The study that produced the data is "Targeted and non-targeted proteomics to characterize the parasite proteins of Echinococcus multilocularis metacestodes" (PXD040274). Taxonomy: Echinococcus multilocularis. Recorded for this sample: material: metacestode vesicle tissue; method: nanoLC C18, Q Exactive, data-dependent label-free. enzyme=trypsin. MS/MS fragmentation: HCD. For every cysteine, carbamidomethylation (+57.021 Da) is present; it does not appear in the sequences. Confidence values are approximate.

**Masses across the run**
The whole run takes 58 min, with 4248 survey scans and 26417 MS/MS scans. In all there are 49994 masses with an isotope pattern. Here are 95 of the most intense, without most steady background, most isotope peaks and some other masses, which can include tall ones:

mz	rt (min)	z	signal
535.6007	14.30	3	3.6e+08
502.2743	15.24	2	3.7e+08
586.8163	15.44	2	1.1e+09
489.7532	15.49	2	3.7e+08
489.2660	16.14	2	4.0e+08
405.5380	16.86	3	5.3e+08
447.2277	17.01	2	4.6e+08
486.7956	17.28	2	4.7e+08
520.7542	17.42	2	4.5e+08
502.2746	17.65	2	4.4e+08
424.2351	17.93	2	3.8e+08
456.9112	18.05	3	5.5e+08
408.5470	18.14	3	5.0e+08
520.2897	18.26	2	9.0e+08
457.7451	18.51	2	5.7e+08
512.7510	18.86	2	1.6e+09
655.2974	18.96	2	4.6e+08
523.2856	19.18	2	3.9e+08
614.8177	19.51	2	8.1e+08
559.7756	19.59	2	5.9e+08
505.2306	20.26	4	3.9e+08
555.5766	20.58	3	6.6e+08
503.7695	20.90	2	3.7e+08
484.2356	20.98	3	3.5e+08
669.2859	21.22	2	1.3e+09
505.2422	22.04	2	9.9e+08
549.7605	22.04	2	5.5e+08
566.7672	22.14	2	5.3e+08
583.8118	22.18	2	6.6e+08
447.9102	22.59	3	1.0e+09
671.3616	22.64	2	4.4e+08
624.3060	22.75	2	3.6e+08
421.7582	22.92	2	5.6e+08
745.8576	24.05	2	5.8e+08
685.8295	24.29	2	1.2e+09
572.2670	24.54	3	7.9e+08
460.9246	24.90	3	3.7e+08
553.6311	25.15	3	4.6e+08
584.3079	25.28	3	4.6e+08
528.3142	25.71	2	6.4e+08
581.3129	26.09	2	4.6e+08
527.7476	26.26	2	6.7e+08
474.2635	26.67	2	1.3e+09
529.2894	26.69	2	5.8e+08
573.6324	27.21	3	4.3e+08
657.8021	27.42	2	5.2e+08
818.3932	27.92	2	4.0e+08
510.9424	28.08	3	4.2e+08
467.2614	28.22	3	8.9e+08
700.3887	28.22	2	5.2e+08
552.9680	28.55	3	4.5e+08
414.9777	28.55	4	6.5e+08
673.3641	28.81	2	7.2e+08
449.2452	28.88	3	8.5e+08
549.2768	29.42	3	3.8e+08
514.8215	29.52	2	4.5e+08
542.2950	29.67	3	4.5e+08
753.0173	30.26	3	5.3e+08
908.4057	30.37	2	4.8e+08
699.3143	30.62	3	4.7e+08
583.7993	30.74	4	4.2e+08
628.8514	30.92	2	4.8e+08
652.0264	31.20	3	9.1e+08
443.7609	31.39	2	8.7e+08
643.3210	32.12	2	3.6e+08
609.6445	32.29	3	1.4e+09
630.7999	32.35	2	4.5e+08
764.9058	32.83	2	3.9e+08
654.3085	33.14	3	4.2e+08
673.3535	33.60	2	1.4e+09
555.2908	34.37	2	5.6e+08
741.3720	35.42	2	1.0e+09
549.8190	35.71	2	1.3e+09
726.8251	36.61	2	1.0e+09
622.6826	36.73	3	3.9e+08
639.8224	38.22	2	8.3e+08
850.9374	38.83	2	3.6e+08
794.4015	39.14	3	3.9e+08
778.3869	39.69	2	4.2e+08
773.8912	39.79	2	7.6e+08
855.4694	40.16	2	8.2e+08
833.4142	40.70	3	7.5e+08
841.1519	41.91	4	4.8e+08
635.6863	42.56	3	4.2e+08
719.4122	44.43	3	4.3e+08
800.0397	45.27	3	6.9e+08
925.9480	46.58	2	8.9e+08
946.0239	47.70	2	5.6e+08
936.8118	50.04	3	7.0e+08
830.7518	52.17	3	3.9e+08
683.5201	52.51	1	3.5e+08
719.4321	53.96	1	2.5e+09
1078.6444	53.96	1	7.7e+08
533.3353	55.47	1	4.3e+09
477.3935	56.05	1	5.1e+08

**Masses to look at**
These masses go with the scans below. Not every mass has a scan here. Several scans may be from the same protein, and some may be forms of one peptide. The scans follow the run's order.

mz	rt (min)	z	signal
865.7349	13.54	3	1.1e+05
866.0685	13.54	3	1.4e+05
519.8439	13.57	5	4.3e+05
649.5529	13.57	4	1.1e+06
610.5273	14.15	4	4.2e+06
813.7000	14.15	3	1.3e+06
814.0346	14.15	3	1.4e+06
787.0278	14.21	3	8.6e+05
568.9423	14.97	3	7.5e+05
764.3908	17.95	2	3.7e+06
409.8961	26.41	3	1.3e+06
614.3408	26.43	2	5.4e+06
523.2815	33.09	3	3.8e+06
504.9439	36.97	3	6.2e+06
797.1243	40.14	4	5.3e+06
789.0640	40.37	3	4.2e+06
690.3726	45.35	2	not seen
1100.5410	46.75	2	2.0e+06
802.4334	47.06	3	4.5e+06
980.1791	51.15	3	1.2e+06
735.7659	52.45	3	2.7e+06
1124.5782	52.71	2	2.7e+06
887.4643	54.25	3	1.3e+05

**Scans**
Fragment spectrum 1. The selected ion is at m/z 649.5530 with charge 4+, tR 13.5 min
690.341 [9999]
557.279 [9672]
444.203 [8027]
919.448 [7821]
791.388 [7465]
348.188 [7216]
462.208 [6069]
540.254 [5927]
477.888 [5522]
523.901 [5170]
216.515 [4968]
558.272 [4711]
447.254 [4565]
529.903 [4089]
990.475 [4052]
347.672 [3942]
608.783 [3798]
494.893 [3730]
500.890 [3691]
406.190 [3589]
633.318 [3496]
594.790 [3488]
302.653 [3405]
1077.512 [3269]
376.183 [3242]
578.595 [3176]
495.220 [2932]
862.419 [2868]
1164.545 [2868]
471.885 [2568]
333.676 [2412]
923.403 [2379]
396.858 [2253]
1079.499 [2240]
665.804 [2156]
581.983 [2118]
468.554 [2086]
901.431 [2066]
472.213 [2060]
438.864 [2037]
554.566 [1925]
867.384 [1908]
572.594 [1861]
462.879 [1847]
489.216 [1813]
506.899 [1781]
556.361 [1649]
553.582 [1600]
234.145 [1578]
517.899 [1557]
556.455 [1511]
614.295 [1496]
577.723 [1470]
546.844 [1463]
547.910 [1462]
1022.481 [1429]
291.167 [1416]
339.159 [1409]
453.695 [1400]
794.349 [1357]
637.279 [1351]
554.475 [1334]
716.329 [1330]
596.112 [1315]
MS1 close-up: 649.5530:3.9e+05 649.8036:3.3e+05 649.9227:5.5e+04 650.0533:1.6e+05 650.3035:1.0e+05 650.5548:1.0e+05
Matched peaks: 234.145 = y_2 | 291.167 = y_3 | 348.188 = y_4 | 447.254 = y_5 | 633.318 = y_7 | 690.341 = y_8 | 791.388 = y_9 | 862.419 = y_10 | 919.448 = y_11 | 990.475 = y_12 | 1077.512 = y_13 | 1164.545 = y_14 | 558.272 = y_19^3 | 557.279 = b_6 | 347.672 = b_7^2 | 376.183 = b_8^2 | 923.403 = b_10 | 462.208 = b_10^2 | 1022.481 = b_11 | 1079.499 = b_12 | 540.254 = b_12^2 | 608.783 = b_13^2 | 406.190 = b_13^3 | 665.804 = b_14^2 | 444.203 = b_14^3 | 716.329 = b_15^2 | 477.888 = b_15^3 | 506.899 = b_16^3 | 867.384 = b_19^2 | 578.595 = b_19^3 | 901.431 = y_11-18 | 339.159 = b_7-17^2 | 453.695 = b_10-17^2 | 794.349 = b_17-18^2
Putative IDs:
1. RGGATNHGGDVGHNTSSAGATGGEVGGSK, probability 0.99
From: Vang protein 1 (EmuJ_000237300, A0A087W1E9)

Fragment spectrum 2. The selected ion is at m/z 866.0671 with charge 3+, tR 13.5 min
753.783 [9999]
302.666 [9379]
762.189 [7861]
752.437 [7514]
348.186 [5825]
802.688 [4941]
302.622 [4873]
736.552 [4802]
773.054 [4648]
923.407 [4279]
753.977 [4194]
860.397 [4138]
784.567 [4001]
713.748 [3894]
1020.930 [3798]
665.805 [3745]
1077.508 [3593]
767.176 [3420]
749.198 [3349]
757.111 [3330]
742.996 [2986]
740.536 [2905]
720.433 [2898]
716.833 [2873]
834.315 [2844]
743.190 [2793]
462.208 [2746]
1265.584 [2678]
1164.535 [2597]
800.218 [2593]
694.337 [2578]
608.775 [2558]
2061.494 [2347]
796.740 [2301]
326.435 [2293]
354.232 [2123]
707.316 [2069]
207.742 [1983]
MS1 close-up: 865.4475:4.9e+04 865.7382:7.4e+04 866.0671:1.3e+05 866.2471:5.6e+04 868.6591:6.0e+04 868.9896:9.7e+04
Matched peaks: 348.186 = y_4 | 1077.508 = y_13 | 1164.535 = y_14 | 1265.584 = y_15 | 694.337 = b_7 | 923.407 = b_10 | 462.208 = b_10^2 | 608.775 = b_13^2 | 665.805 = b_14^2 | 707.316 = b_15-18^2
Putative IDs:
1. RGGATNHGGDVGHNTSSAGATGGEVGGSK isolated at M+1, probability 0.90
From: Vang protein 1 (EmuJ_000237300, A0A087W1E9)

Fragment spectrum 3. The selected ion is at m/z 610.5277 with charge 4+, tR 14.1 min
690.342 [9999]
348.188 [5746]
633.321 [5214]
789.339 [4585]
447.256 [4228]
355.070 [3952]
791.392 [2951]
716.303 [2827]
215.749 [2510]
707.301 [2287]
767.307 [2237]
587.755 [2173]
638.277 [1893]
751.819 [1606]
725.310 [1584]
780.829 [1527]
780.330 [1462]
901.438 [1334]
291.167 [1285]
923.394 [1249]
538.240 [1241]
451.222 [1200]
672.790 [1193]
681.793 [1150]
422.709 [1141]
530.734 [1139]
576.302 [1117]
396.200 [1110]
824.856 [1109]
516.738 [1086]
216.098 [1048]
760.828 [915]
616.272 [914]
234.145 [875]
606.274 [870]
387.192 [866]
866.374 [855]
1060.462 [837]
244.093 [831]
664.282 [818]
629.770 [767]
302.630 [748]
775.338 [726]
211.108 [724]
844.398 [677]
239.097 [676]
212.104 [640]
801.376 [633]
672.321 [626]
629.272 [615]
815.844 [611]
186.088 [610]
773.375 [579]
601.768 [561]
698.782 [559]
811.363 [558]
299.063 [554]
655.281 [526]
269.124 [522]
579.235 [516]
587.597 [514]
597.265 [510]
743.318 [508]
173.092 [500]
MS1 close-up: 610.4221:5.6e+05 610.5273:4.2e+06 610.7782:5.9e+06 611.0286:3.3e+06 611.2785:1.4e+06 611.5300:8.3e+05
Relative to scan 1, this peptide measures about 156.10 Da lighter. Recurring here: that scan's y_2, y_3, y_4, y_5, y_7, y_8 and y_9. Moved by the same mass, divided by the ion's charge: scan 1's b_10 to 767.307 (b_9 here), b_11 to 866.374 (b_10 here), b_12 to 923.394 (b_11 here), b_13^2 to 530.734 (b_12^2 here), b_14^2 to 587.755 (b_13^2 here).
Matched peaks: 234.145 = y_2 | 291.167 = y_3 | 348.188 = y_4 | 447.256 = y_5 | 576.302 = y_6 | 633.321 = y_7 | 690.342 = y_8 | 791.392 = y_9 | 396.200 = y_9^2 | 186.088 = b_3 | 538.240 = b_6 | 767.307 = b_9 | 866.374 = b_10 | 923.394 = b_11 | 1060.462 = b_12 | 530.734 = b_12^2 | 587.755 = b_13^2 | 638.277 = b_14^2 | 681.793 = b_15^2 | 725.310 = b_16^2 | 760.828 = b_17^2 | 789.339 = b_18^2 | 824.856 = b_19^2 | 773.375 = y_9-18 | 387.192 = y_9-18^2 | 422.709 = y_10-18^2 | 901.438 = y_11-18 | 451.222 = y_11-18^2 | 269.124 = b_4-18 | 579.235 = b_13-17^2 | 629.272 = b_14-18^2 | 629.770 = b_14-17^2 | 672.790 = b_15-18^2 | 716.303 = b_16-18^2 | 751.819 = b_17-18^2 | 780.330 = b_18-18^2 | 780.829 = b_18-17^2 | 606.274 = parent-17^4 | 173.092 = AT internal | 216.098 = TN internal | 244.093 = GGE internal
Putative IDs:
1. GGATNHGGDVGHNTSSAGATGGEVGGSK, probability 0.99
From: Vang protein 1 (EmuJ_000237300, A0A087W1E9)

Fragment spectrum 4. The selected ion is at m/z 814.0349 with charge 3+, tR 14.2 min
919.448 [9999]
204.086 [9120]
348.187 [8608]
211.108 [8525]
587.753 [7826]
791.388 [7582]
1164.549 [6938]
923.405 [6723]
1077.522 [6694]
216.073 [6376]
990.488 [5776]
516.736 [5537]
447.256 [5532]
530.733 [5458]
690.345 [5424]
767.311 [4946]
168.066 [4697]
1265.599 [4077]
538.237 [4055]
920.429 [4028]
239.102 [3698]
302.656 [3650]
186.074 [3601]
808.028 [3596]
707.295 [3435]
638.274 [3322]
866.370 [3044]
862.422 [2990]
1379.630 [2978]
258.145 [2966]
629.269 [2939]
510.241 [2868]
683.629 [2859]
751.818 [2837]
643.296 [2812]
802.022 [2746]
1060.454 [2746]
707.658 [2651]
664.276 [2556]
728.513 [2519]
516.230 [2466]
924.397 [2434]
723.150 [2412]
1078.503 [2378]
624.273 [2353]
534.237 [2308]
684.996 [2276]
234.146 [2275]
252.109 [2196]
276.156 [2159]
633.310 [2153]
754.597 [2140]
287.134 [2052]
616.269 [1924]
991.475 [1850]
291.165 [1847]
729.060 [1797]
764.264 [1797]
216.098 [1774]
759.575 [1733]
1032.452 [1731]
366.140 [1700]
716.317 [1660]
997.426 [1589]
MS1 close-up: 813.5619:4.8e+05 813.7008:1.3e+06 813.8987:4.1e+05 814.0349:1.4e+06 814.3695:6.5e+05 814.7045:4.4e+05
Matched peaks: 234.146 = y_2 | 291.165 = y_3 | 348.187 = y_4 | 447.256 = y_5 | 633.310 = y_7 | 690.345 = y_8 | 791.388 = y_9 | 862.422 = y_10 | 919.448 = y_11 | 990.488 = y_12 | 1077.522 = y_13 | 1164.549 = y_14 | 1265.599 = y_15 | 1379.630 = y_16 | 287.134 = b_4 | 538.237 = b_6 | 767.311 = b_9 | 866.370 = b_10 | 923.405 = b_11 | 1060.454 = b_12 | 530.733 = b_12^2 | 587.753 = b_13^2 | 638.274 = b_14^2 | 629.269 = b_14-18^2 | 716.317 = b_16-18^2 | 751.818 = b_17-18^2 | 510.241 = a_6 | 808.028 = parent-17^3 | 216.098 = TN internal | 252.109 = NH internal
Putative IDs:
1. GGATNHGGDVGHNTSSAGATGGEVGGSK isolated at M+1, probability 0.99
From: Vang protein 1 (EmuJ_000237300, A0A087W1E9)

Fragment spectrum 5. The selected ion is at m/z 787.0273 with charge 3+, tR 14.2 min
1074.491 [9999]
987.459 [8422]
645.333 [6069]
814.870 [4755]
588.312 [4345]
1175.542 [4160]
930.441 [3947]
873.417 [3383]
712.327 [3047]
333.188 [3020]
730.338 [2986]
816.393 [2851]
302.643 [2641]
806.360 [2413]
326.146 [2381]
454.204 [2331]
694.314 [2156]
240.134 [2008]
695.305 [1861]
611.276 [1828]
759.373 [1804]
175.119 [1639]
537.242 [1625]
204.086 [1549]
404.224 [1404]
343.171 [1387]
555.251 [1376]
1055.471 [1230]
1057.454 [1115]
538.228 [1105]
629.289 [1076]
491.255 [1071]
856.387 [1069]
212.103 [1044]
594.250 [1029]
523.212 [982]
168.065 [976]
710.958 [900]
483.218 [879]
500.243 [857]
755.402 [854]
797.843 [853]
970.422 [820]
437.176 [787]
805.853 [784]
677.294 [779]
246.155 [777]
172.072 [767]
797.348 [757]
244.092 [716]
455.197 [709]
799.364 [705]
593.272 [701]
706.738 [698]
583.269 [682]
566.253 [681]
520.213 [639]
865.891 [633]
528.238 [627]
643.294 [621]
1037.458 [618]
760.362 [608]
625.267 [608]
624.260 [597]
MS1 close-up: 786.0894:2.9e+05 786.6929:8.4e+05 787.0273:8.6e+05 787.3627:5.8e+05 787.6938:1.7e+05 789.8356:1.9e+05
Matched peaks: 175.119 = y_1 | 246.155 = y_2 | 333.188 = y_3 | 404.224 = y_4 | 491.255 = y_5 | 588.312 = y_6 | 645.333 = y_7 | 759.373 = y_8 | 816.393 = y_9 | 873.417 = y_10 | 930.441 = y_11 | 987.459 = y_12 | 1074.491 = y_13 | 1175.542 = y_14 | 814.870 = y_19^2 | 629.289 = b_6 | 730.338 = b_7 | 1055.471 = b_11 | 528.238 = b_11^2 | 799.364 = y_9-17 | 856.387 = y_10-17 | 970.422 = y_12-17 | 1057.454 = y_13-17 | 643.294 = y_15-18^2 | 806.360 = y_19-17^2 | 240.134 = b_2-18 | 483.218 = b_5-18 | 611.276 = b_6-18 | 712.327 = b_7-18 | 1037.458 = b_11-18 | 583.269 = b_12-18^2 | 172.072 = GN internal | 212.103 = PGG internal | 244.092 = N[Deamidated]GA internal | 326.146 = PGGN internal | 454.204 = PGGNQ internal | 555.251 = PGGNQT internal
Putative IDs:
1. EKN[Deamidated]GAQTPGGNQTSGGGGNGPSASAR isolated at M+1, probability 0.85
From: Vang protein 1 (EmuJ_000237300, A0A087W1E9)

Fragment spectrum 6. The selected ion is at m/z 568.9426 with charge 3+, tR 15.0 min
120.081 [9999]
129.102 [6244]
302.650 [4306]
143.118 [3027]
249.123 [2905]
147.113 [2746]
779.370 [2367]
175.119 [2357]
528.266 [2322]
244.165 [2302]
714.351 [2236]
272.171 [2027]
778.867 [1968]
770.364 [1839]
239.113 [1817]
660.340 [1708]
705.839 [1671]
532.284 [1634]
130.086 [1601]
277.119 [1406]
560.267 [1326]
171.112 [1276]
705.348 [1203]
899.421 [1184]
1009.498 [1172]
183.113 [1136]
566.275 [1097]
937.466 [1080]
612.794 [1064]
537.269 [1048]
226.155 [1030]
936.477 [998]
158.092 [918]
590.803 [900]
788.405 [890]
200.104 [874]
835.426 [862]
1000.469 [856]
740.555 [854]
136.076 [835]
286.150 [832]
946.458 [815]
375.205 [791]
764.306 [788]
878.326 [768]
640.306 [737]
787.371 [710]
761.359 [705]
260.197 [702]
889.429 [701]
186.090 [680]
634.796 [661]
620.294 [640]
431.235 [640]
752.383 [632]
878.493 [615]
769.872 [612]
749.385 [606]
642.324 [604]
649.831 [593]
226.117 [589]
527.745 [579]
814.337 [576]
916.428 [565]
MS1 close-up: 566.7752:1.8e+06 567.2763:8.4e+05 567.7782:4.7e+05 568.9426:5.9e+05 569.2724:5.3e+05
Matched peaks: 175.119 = y_1 | 431.235 = y_3 | 532.284 = y_4 | 660.340 = y_5 | 788.405 = y_6 | 649.831 = y_10^2 | 714.351 = y_11^2 | 778.867 = y_12^2 | 277.119 = b_2 | 787.371 = b_6 | 158.092 = y_1-17 | 286.150 = y_2-17 | 642.324 = y_5-18 | 899.421 = y_7-18 | 705.348 = y_11-18^2 | 705.839 = y_11-17^2 | 769.872 = y_12-18^2 | 770.364 = y_12-17^2 | 249.123 = a_2 | 120.081 = F immonium | 779.370 = y_12^2 iso1
Putative IDs:
1. FEERPQEQQTQQR isolated at M+1, probability 0.99
From: Exocyst complex component 1 (EmuJ_001048900, A0A068YKI3)

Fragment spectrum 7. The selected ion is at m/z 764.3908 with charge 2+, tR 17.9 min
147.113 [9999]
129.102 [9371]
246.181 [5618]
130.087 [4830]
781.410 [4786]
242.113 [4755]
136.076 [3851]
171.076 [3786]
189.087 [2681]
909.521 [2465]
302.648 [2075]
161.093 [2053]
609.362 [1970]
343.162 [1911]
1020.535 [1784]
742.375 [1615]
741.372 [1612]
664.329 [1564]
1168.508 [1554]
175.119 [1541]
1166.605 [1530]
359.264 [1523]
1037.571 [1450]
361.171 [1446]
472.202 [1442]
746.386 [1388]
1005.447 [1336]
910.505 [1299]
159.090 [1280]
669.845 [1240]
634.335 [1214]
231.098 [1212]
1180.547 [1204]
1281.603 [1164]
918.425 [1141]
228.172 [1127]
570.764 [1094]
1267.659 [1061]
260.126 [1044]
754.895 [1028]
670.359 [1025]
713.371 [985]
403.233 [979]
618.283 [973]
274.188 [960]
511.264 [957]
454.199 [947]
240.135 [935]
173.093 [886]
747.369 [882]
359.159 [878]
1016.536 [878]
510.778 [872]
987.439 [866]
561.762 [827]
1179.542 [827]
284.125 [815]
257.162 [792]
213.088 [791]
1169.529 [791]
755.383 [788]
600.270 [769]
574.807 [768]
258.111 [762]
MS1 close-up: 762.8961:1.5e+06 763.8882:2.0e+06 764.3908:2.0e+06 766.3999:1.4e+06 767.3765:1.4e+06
Matched peaks: 147.113 = y_1 | 246.181 = y_2 | 359.264 = y_3 | 609.362 = y_5 | 781.410 = y_7 | 909.521 = y_8 | 1037.571 = y_9 | 1166.605 = y_10 | 1267.659 = y_11 | 634.335 = y_11^2 | 669.845 = y_12^2 | 713.371 = y_13^2 | 189.087 = b_2 | 260.126 = b_3 | 361.171 = b_4 | 618.283 = b_6 | 918.425 = b_9 | 1005.447 = b_10 | 1168.508 = b_11 | 1281.603 = b_12 | 129.102 = y_1-18 | 130.087 = y_1-17 | 228.172 = y_2-18 | 1020.535 = y_9-17 | 510.778 = y_9-17^2 | 574.807 = y_10-18^2 | 171.076 = b_2-18 | 242.113 = b_3-18 | 343.162 = b_4-18 | 472.202 = b_5-18 | 600.270 = b_6-18 | 987.439 = b_10-18 | 161.093 = a_2 | 754.895 = parent-18^2 | 755.383 = parent-17^2 | 173.093 = AT internal | 213.088 = TE-18 internal | 231.098 = TE internal | 257.162 = QK internal | 258.111 = EQ internal | 359.159 = TEQ internal | 136.076 = Y immonium
Putative IDs:
1. TSATEQKGDSYLVK isolated at M+1, probability 0.99
From: Elongation factor 1 delta (EmuJ_000517100, A0A068Y6R4)

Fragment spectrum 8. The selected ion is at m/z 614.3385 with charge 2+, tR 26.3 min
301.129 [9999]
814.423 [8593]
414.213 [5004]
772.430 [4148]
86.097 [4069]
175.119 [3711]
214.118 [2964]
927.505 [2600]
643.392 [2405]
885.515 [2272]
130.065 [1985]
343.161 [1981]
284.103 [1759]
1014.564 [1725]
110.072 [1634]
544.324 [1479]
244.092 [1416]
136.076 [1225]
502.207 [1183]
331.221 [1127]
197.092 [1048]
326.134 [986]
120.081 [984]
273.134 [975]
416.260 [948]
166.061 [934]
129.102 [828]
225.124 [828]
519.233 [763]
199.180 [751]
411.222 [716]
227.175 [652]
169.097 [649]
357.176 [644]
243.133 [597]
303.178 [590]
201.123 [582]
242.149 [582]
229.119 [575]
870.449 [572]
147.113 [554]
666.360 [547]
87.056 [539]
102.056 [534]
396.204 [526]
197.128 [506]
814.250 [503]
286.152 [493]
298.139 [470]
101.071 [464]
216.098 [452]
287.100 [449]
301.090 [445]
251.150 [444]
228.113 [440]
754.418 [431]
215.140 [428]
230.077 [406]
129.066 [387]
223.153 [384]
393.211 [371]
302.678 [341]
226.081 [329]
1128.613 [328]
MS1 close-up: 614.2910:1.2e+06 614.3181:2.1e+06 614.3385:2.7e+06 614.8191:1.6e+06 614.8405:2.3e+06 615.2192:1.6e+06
Matched peaks: 175.119 = y_1 | 303.178 = y_2 | 416.260 = y_3 | 544.324 = y_4 | 643.392 = y_5 | 772.430 = y_6 | 885.515 = y_7 | 1014.564 = y_8 | 1128.613 = y_9 | 214.118 = b_2 | 343.161 = b_3 | 286.152 = y_2-17 | 754.418 = y_6-18 | 197.092 = b_2-17 | 326.134 = b_3-17 | 357.176 = NEL internal | 86.097 = L/I immonium | 87.056 = N immonium | 101.071 = Q immonium | 102.056 = E immonium
Putative IDs:
1. VNELEVQIQR, probability 0.99
From: Elongation factor 1 delta (EmuJ_000517100, A0A068Y6R4)
Looks chimeric with: YHLPVVPSCR, 2+, precursor 614.32. Ions: 301.129 = b_2 | 414.213 = b_3 | 519.233 = y_4 | 814.423 = y_7 | 927.505 = y_8

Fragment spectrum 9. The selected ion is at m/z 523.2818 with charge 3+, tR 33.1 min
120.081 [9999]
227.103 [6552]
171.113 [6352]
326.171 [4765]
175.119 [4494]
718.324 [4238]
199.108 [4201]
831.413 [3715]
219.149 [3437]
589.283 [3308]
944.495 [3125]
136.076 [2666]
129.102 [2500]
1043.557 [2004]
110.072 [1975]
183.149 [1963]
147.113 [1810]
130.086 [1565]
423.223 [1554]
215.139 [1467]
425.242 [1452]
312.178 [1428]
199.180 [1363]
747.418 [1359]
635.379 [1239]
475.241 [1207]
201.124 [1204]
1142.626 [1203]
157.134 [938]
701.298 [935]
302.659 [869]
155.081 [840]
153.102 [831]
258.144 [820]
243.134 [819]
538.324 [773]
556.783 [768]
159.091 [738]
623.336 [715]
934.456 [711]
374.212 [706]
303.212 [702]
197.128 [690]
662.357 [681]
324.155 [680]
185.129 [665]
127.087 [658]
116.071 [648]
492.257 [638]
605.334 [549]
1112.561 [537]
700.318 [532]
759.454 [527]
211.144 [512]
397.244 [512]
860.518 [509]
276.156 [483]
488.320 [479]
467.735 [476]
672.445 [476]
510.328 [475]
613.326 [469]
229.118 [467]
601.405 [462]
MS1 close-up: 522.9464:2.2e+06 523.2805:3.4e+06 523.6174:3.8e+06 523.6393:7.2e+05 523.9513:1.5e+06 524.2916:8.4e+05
Matched peaks: 175.119 = y_1 | 312.178 = y_2 | 475.241 = y_3 | 589.283 = y_4 | 718.324 = y_5 | 831.413 = y_6 | 944.495 = y_7 | 1043.557 = y_8 | 1142.626 = y_9 | 199.108 = b_2 | 623.336 = b_6 | 700.318 = y_5-18 | 701.298 = y_5-17 | 605.334 = b_6-18 | 171.113 = a_2 | 201.124 = EV-28 internal | 215.139 = LE-28 internal | 227.103 = PE internal | 229.118 = EV internal | 243.134 = LE internal | 324.155 = PPE internal | 326.171 = PEV internal | 423.223 = PPEV internal | 425.242 = PEVV internal | 538.324 = PEVVL internal | 635.379 = PPEVVL internal | 110.072 = H immonium | 136.076 = Y immonium
Putative IDs:
1. TPPEVVLLENYHR isolated at M+1, probability 0.99
From: Exocyst complex component 1 (EmuJ_001048900, A0A068YKI3)

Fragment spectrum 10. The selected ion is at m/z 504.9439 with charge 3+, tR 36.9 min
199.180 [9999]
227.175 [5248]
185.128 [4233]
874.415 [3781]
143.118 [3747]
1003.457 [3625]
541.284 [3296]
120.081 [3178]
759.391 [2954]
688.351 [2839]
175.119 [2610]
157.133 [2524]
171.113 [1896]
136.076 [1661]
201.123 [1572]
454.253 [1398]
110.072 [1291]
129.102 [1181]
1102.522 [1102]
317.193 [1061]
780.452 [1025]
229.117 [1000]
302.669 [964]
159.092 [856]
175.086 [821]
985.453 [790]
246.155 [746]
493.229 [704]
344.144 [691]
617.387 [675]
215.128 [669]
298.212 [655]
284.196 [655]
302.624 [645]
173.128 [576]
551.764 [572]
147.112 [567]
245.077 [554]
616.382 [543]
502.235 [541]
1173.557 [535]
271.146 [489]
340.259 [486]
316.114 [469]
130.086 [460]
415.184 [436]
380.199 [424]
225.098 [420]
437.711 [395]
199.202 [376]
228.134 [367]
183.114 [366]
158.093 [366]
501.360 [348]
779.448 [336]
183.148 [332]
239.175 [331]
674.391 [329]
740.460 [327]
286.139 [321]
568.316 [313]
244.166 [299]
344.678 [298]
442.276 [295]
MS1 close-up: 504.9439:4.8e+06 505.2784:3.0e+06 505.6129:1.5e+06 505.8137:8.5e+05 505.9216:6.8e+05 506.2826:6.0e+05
Matched peaks: 175.119 = y_1 | 246.155 = y_2 | 317.193 = y_3 | 454.253 = y_4 | 541.284 = y_5 | 271.146 = y_5^2 | 688.351 = y_6 | 344.678 = y_6^2 | 759.391 = y_7 | 380.199 = y_7^2 | 874.415 = y_8 | 437.711 = y_8^2 | 1003.457 = y_9 | 502.235 = y_9^2 | 1102.522 = y_10 | 551.764 = y_10^2 | 1173.557 = y_11 | 227.175 = b_2 | 340.259 = b_3 | 158.093 = y_1-17 | 985.453 = y_9-18 | 493.229 = y_9-18^2 | 199.180 = a_2 | 143.118 = AV-28 internal | 157.133 = LA-28 internal | 171.113 = AV internal | 185.128 = LA internal | 201.123 = VE-28 internal | 225.098 = SH internal | 229.117 = VE internal | 245.077 = ED internal | 284.196 = LAV internal | 298.212 = LLA internal | 316.114 = EDA internal | 344.144 = VED internal | 415.184 = AVED internal | 110.072 = H immonium | 120.081 = F immonium
Putative IDs:
1. LLLAVEDAFSHAAR, probability 0.99
From: Vang protein 1 (EmuJ_000237300, A0A087W1E9)

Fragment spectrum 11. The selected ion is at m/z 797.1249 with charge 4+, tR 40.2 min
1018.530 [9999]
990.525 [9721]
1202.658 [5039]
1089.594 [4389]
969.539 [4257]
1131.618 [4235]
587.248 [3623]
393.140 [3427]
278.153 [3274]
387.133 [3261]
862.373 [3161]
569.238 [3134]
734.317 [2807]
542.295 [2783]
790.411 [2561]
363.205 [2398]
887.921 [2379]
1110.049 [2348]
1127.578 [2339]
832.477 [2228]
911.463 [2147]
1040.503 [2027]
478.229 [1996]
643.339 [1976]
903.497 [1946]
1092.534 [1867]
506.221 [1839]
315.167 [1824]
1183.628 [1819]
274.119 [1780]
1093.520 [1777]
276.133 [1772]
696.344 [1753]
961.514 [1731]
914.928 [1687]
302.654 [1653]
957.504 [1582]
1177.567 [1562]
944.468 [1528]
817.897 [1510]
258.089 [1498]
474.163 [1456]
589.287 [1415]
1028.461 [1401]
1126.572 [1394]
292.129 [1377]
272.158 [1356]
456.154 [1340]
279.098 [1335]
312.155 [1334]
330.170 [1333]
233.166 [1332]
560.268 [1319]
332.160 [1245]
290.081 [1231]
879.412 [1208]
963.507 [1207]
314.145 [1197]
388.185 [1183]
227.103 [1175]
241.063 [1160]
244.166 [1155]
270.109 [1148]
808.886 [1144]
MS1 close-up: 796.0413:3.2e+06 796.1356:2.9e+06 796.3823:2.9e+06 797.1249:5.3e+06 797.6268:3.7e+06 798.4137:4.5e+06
Matched peaks: none made
Putative IDs: unassigned
Some peaks fit a peptide that may have been co-isolated: YDNLVSLFTPNSPK, 2+, precursor 797.91. Ions: 244.166 = y_2 | 279.098 = b_2 | 393.140 = b_3 | 506.221 = b_4 | 542.295 = y_5 | 643.339 = y_6 | 790.411 = y_7 | 903.497 = y_8 | 990.525 = y_9 | 1089.594 = y_10

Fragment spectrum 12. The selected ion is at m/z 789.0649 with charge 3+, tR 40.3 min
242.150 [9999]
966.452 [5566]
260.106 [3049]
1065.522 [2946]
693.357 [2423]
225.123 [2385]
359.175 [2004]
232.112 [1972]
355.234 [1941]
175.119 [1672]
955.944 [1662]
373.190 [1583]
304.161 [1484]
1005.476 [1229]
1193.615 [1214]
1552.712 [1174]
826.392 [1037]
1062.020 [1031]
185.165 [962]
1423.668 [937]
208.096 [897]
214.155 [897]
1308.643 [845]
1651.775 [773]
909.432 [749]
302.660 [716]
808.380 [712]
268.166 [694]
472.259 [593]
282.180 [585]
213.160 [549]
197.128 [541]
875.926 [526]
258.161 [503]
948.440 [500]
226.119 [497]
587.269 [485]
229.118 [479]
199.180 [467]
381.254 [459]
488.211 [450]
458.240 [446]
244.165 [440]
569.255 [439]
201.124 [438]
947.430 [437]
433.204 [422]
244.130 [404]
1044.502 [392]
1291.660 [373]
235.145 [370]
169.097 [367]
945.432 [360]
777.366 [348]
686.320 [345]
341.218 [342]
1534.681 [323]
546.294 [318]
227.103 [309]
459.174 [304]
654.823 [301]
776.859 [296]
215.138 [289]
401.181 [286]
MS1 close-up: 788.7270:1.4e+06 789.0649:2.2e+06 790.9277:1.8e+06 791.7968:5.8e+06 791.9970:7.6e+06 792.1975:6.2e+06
Matched peaks: 175.119 = y_1 | 304.161 = y_2 | 433.204 = y_3 | 693.357 = y_5 | 808.380 = y_6 | 909.432 = y_7 | 966.452 = y_8 | 1065.522 = y_9 | 1193.615 = y_10 | 1308.643 = y_11 | 654.823 = y_11^2 | 1423.668 = y_12 | 1552.712 = y_13 | 776.859 = y_13^2 | 1651.775 = y_14 | 826.392 = y_14^2 | 875.926 = y_15^2 | 955.944 = y_16^2 | 1005.476 = y_17^2 | 1062.020 = y_18^2 | 242.150 = b_2 | 355.234 = b_3 | 948.440 = y_8-18 | 947.430 = y_16-17^2 | 225.123 = b_2-17 | 214.155 = a_2 | 185.165 = IV-28 internal | 201.124 = VE-28 internal | 213.160 = IV internal | 229.118 = VE internal | 232.112 = VC-28 internal | 244.130 = DK internal | 260.106 = VC internal | 341.218 = QIV internal | 359.175 = VCV internal | 373.190 = IVC internal | 458.240 = VCVV internal | 459.174 = VEDD internal | 472.259 = IVCV internal | 777.366 = y_13^2 iso1
Putative IDs:
1. LQIVCVVEDDKVGTDFLEER isolated at M+1, probability 0.99
From: Elongation factor 1 delta (EmuJ_000517100, A0A068Y6R4)

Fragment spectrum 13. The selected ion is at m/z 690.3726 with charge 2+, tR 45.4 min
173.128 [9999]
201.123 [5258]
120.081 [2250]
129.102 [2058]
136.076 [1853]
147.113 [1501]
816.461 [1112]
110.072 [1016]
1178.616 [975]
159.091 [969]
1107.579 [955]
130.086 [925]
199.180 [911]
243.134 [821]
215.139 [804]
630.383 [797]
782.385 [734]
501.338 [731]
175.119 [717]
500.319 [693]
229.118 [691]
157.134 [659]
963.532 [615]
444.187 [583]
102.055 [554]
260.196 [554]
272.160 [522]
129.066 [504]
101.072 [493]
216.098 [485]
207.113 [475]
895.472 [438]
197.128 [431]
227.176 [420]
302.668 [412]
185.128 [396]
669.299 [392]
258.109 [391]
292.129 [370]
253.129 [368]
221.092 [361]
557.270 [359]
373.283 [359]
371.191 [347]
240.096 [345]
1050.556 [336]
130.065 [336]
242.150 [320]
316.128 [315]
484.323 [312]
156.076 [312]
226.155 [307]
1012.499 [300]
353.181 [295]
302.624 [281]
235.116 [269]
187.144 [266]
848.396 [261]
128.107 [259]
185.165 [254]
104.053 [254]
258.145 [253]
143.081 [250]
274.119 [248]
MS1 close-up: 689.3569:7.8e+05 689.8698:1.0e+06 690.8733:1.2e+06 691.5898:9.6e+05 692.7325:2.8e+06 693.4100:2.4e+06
Matched peaks: 147.113 = y_1 | 260.196 = y_2 | 373.283 = y_3 | 501.338 = y_4 | 630.383 = y_5 | 816.461 = y_6 | 963.532 = y_7 | 1050.556 = y_8 | 1107.579 = y_9 | 1178.616 = y_10 | 201.123 = b_2 | 272.160 = b_3 | 129.102 = y_1-18 | 130.086 = y_1-17 | 173.128 = a_2 | 129.066 = AG internal | 157.134 = LA-28 internal | 185.128 = LA internal | 199.180 = LI-28 internal | 216.098 = AGS internal | 227.176 = LI internal | 240.096 = EQ-18 internal | 242.150 = QL internal | 258.109 = EQ internal | 274.119 = GSF-18 internal | 292.129 = GSF internal | 316.128 = WE internal | 353.181 = EQL-18 internal | 371.191 = EQL internal | 444.187 = WEQ internal | 557.270 = WEQL internal | 101.072 = Q immonium | 102.055 = E immonium | 120.081 = F immonium | 159.091 = W immonium
Putative IDs:
1. SLAGSFWEQLIK isolated at M+1, probability 0.99
From: Exocyst complex component 1 (EmuJ_001048900, A0A068YKI3)

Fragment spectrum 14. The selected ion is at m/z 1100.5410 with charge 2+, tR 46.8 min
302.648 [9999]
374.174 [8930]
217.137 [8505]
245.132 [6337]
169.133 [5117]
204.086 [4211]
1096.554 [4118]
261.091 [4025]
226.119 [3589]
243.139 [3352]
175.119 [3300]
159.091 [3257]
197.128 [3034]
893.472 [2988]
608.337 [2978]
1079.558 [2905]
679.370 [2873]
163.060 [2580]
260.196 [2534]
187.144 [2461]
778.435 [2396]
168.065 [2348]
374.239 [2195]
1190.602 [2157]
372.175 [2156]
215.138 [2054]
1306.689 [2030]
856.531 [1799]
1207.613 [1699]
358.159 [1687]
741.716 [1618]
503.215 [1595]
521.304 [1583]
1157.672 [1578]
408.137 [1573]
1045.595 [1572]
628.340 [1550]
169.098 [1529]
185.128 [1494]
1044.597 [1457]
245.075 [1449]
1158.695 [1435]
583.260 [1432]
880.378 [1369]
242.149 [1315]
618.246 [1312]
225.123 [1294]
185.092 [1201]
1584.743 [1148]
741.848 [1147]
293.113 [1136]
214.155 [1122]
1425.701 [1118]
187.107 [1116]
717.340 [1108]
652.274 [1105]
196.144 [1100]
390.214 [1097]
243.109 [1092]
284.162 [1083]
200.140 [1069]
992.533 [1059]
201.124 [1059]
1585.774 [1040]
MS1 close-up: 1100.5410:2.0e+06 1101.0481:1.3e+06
Matched peaks: 260.196 = y_2 | 374.239 = y_3 | 521.304 = y_4 | 608.337 = y_5 | 679.370 = y_6 | 778.435 = y_7 | 893.472 = y_8 | 992.533 = y_9 | 1079.558 = y_10 | 1207.613 = y_11 | 1306.689 = y_12 | 245.132 = b_2 | 374.174 = b_3 | 1190.602 = y_11-17 | 217.137 = a_2 | 358.159 = LED internal | 372.175 = ELE internal | 408.137 = EDY internal | 503.215 = MELE internal
Putative IDs:
1. IMELEDYVQSVDVASFNKL, probability 0.99
From: Elongation factor 1 delta (EmuJ_000517100, A0A068Y6R4)

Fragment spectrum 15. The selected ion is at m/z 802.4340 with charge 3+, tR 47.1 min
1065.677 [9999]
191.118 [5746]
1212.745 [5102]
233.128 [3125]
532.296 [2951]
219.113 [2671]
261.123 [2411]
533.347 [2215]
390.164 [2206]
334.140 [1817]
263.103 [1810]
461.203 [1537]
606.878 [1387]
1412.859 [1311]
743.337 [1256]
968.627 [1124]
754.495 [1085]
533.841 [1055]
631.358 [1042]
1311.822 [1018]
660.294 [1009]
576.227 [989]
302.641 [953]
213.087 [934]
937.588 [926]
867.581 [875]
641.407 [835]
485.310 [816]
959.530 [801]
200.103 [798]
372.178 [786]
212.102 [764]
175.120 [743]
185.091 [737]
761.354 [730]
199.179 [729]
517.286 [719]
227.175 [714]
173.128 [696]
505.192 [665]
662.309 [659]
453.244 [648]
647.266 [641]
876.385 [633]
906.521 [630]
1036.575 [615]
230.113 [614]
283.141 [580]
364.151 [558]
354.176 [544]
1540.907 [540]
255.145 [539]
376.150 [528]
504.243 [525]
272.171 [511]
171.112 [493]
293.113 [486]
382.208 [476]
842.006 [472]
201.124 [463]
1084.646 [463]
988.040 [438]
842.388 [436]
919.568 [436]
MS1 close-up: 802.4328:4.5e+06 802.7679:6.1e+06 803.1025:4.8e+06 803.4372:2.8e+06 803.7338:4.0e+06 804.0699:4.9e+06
Matched peaks: 485.310 = y_4 | 641.407 = y_5 | 754.495 = y_6 | 867.581 = y_7 | 968.627 = y_8 | 1065.677 = y_9 | 533.347 = y_9^2 | 1212.745 = y_10 | 606.878 = y_10^2 | 1311.822 = y_11 | 1412.859 = y_12 | 1540.907 = y_13 | 842.006 = y_15^2 | 906.521 = y_16^2 | 988.040 = y_17^2 | 1036.575 = y_18^2 | 219.113 = b_2 | 334.140 = b_3 | 191.118 = a_2 | 173.128 = TV-28 internal | 185.091 = DP-28 internal | 199.179 = LI-28 internal | 200.103 = AQ internal | 201.124 = TV internal | 212.102 = QT-18 internal | 213.087 = DP internal | 227.175 = LI internal | 230.113 = QT internal | 233.128 = PY-28 internal | 261.123 = PY internal | 263.103 = FD internal | 293.113 = YE internal | 364.151 = YEA internal | 376.150 = DPY internal | 390.164 = PYE internal | 461.203 = PYEA internal | 505.192 = DPYE internal | 660.294 = PYEAAQ internal
Putative IDs:
1. AFDPYEAAQTVFPTLIRPLQK, probability 0.99
From: Vang protein 1 (EmuJ_000237300, A0A087W1E9)

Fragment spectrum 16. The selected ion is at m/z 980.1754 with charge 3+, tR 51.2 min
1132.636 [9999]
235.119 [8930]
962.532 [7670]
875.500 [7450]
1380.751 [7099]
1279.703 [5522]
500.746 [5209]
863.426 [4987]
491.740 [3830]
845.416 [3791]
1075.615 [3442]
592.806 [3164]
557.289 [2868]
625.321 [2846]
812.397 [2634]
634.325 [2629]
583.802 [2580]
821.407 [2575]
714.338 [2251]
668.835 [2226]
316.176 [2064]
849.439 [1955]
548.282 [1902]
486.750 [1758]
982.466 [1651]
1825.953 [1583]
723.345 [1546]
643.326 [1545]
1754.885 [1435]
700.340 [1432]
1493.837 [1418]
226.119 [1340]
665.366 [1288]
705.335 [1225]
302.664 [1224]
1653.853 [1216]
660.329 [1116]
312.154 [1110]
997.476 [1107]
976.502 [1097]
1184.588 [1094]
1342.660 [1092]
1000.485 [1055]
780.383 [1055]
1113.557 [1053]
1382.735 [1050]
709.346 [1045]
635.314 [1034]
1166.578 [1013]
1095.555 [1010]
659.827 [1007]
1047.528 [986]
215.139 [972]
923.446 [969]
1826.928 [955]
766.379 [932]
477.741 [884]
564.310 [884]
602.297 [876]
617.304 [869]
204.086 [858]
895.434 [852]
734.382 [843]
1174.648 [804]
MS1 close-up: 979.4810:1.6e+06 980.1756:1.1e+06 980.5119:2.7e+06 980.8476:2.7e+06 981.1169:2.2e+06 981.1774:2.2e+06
Matched peaks: 564.310 = y_4 | 665.366 = y_5 | 875.500 = y_7 | 962.532 = y_8 | 1075.615 = y_9 | 1132.636 = y_10 | 1279.703 = y_11 | 1380.751 = y_12 | 1493.837 = y_13 | 1653.853 = y_14 | 1825.953 = y_16 | 235.119 = b_2 | 635.314 = b_6 | 863.426 = b_8 | 1000.485 = b_9 | 500.746 = b_9^2 | 557.289 = b_10^2 | 592.806 = b_11^2 | 643.326 = b_12^2 | 723.345 = b_13^2 | 316.176 = b_3-18 | 617.304 = b_6-18 | 845.416 = b_8-18 | 982.466 = b_9-18 | 491.740 = b_9-18^2 | 1095.555 = b_10-18 | 548.282 = b_10-18^2 | 583.802 = b_11-18^2 | 634.325 = b_12-18^2 | 714.338 = b_13-18^2 | 821.407 = b_15-18^2 | 923.446 = b_17-18^2 | 215.139 = IT internal | 312.154 = PVD internal
Putative IDs:
1. HPVDSVIDHLATCITFGLSPLTFLER, probability 0.99
From: Vang protein 1 (EmuJ_000237300, A0A087W1E9)

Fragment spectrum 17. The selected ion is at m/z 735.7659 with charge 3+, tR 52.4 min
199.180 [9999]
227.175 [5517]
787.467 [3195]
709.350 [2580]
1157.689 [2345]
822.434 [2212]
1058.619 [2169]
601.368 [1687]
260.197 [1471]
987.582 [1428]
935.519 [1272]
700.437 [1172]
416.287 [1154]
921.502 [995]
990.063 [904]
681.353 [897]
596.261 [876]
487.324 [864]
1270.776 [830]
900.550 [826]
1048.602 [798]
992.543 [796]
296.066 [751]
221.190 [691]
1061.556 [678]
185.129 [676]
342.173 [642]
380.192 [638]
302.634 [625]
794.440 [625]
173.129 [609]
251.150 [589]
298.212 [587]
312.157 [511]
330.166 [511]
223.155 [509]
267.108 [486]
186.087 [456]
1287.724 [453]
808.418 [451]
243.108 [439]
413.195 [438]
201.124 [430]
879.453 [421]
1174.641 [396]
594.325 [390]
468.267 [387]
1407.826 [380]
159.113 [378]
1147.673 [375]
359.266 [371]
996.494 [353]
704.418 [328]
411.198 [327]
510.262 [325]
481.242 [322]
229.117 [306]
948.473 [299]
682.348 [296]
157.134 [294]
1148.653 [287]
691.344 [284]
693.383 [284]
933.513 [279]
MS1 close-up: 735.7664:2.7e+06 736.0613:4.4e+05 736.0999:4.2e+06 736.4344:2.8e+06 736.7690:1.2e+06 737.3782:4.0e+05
Matched peaks: 260.197 = y_2 | 359.266 = y_3 | 416.287 = y_4 | 487.324 = y_5 | 601.368 = y_6 | 700.437 = y_7 | 787.467 = y_8 | 900.550 = y_9 | 987.582 = y_10 | 1058.619 = y_11 | 1157.689 = y_12 | 1270.776 = y_13 | 1407.826 = y_14 | 704.418 = y_14^2 | 933.513 = y_18^2 | 990.063 = y_19^2 | 227.175 = b_2 | 935.519 = b_8 | 468.267 = b_8^2 | 1048.602 = b_9 | 1147.673 = b_10 | 1287.724 = b_12-18 | 199.180 = a_2 | 173.129 = SL-28 internal | 186.087 = NA internal | 201.124 = SL internal | 223.155 = HI-28 internal | 229.117 = LD internal | 243.108 = NAG internal | 251.150 = HI internal | 267.108 = EH internal | 312.157 = LDT-18 internal | 330.166 = LDT internal | 380.192 = LEH internal | 481.242 = TLEH internal
Putative IDs:
1. LLLDTLEHIVASLSVNAGVLK, probability 0.99
From: Exocyst complex component 1 (EmuJ_001048900, A0A068YKI3)

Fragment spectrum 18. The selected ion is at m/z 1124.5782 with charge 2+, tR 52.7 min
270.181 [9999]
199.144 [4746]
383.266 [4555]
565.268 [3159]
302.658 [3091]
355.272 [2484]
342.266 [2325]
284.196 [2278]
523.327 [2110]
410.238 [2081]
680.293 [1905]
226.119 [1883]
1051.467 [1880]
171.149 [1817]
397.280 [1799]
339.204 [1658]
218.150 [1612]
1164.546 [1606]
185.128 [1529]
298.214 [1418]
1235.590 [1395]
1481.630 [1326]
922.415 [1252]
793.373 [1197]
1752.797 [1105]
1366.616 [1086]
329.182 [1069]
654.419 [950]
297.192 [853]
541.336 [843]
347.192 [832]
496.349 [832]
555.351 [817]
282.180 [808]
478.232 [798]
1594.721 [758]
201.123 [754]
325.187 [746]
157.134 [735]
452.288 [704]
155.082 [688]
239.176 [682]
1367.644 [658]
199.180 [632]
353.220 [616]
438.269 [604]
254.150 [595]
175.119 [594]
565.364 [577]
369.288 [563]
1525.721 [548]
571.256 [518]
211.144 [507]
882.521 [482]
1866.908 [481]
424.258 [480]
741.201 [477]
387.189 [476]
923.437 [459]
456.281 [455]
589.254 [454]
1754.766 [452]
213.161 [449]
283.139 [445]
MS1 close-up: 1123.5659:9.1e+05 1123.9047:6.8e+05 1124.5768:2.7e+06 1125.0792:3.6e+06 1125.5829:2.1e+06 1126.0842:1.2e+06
Matched peaks: 218.150 = y_2 | 347.192 = y_3 | 478.232 = y_4 | 565.268 = y_5 | 680.293 = y_6 | 793.373 = y_7 | 922.415 = y_8 | 1051.467 = y_9 | 1164.546 = y_10 | 1235.590 = y_11 | 1366.616 = y_12 | 1481.630 = y_13 | 1594.721 = y_14 | 1752.797 = y_16 | 199.144 = b_2 | 270.181 = b_3 | 383.266 = b_4 | 496.349 = b_5 | 654.419 = b_7 | 882.521 = b_9 | 201.123 = y_2-17 | 329.182 = y_3-18 | 565.364 = b_6-18 | 171.149 = a_2 | 355.272 = a_4 | 157.134 = AL-28 internal | 185.128 = AL internal | 284.196 = VAL internal | 298.214 = ALI internal | 387.189 = SALD internal | 397.280 = VALI internal
Putative IDs:
1. VVALISALDMALEELDSMEAK, probability 0.99
From: Exocyst complex component 1 (EmuJ_001048900, A0A068YKI3)

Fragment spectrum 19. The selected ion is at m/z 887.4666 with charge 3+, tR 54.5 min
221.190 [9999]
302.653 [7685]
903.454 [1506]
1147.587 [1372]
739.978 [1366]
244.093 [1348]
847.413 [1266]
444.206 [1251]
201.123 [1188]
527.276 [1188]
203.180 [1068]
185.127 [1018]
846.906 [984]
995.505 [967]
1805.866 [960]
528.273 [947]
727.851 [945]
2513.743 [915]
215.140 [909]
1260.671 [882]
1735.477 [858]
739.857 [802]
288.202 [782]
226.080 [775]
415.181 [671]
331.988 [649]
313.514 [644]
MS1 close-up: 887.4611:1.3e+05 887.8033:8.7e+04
Matched peaks: none made
Putative IDs: unknown

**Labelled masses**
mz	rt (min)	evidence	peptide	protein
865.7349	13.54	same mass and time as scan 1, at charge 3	RGGATNHGGDVGHNTSSAGATGGEVGGSK	Vang protein 1 (A0A087W1E9)
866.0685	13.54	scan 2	RGGATNHGGDVGHNTSSAGATGGEVGGSK isolated at M+1	Vang protein 1 (A0A087W1E9)
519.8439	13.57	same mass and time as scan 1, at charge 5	RGGATNHGGDVGHNTSSAGATGGEVGGSK	Vang protein 1 (A0A087W1E9)
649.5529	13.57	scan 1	RGGATNHGGDVGHNTSSAGATGGEVGGSK	Vang protein 1 (A0A087W1E9)
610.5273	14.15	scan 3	GGATNHGGDVGHNTSSAGATGGEVGGSK	Vang protein 1 (A0A087W1E9)
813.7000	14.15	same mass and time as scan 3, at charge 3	GGATNHGGDVGHNTSSAGATGGEVGGSK	Vang protein 1 (A0A087W1E9)
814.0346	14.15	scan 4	GGATNHGGDVGHNTSSAGATGGEVGGSK isolated at M+1	Vang protein 1 (A0A087W1E9)
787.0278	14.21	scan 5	EKN[Deamidated]GAQTPGGNQTSGGGGNGPSASAR isolated at M+1	Vang protein 1 (A0A087W1E9)
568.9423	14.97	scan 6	FEERPQEQQTQQR isolated at M+1	Exocyst complex component 1 (A0A068YKI3)
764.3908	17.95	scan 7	TSATEQKGDSYLVK isolated at M+1	Elongation factor 1 delta (A0A068Y6R4)
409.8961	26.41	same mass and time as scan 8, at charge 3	VNELEVQIQR	Elongation factor 1 delta (A0A068Y6R4)
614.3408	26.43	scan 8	VNELEVQIQR	Elongation factor 1 delta (A0A068Y6R4)
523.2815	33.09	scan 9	TPPEVVLLENYHR isolated at M+1	Exocyst complex component 1 (A0A068YKI3)
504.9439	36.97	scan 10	LLLAVEDAFSHAAR	Vang protein 1 (A0A087W1E9)
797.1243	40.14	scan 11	unknown	-
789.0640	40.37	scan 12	LQIVCVVEDDKVGTDFLEER isolated at M+1	Elongation factor 1 delta (A0A068Y6R4)
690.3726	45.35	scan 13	SLAGSFWEQLIK isolated at M+1	Exocyst complex component 1 (A0A068YKI3)
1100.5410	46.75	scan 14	IMELEDYVQSVDVASFNKL	Elongation factor 1 delta (A0A068Y6R4)
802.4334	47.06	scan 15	AFDPYEAAQTVFPTLIRPLQK	Vang protein 1 (A0A087W1E9)
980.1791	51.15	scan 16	HPVDSVIDHLATCITFGLSPLTFLER	Vang protein 1 (A0A087W1E9)
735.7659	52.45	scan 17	LLLDTLEHIVASLSVNAGVLK	Exocyst complex component 1 (A0A068YKI3)
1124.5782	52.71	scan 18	VVALISALDMALEELDSMEAK	Exocyst complex component 1 (A0A068YKI3)
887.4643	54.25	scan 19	unknown	-

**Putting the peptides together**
- Scans 1, 2, 3, 4, 5, 10, 15 and 16: 6 peptides of Vang protein 1 (EmuJ_000237300, A0A087W1E9). These scans cover residues 465-493, 503-528, 546-559, 608-628 and 639-664 of its 845 residues.
- Scans 6, 9, 13, 17 and 18: 5 peptides of Exocyst complex component 1 (EmuJ_001048900, A0A068YKI3). These scans cover residues 168-188, 222-242, 551-563, 565-576 and 660-672 of its 837 residues.
- Scans 7, 8, 12 and 14: 4 peptides of Elongation factor 1 delta (EmuJ_000517100, A0A068Y6R4). These scans cover residues 36-49, 86-95 and 212-250 of its 250 residues.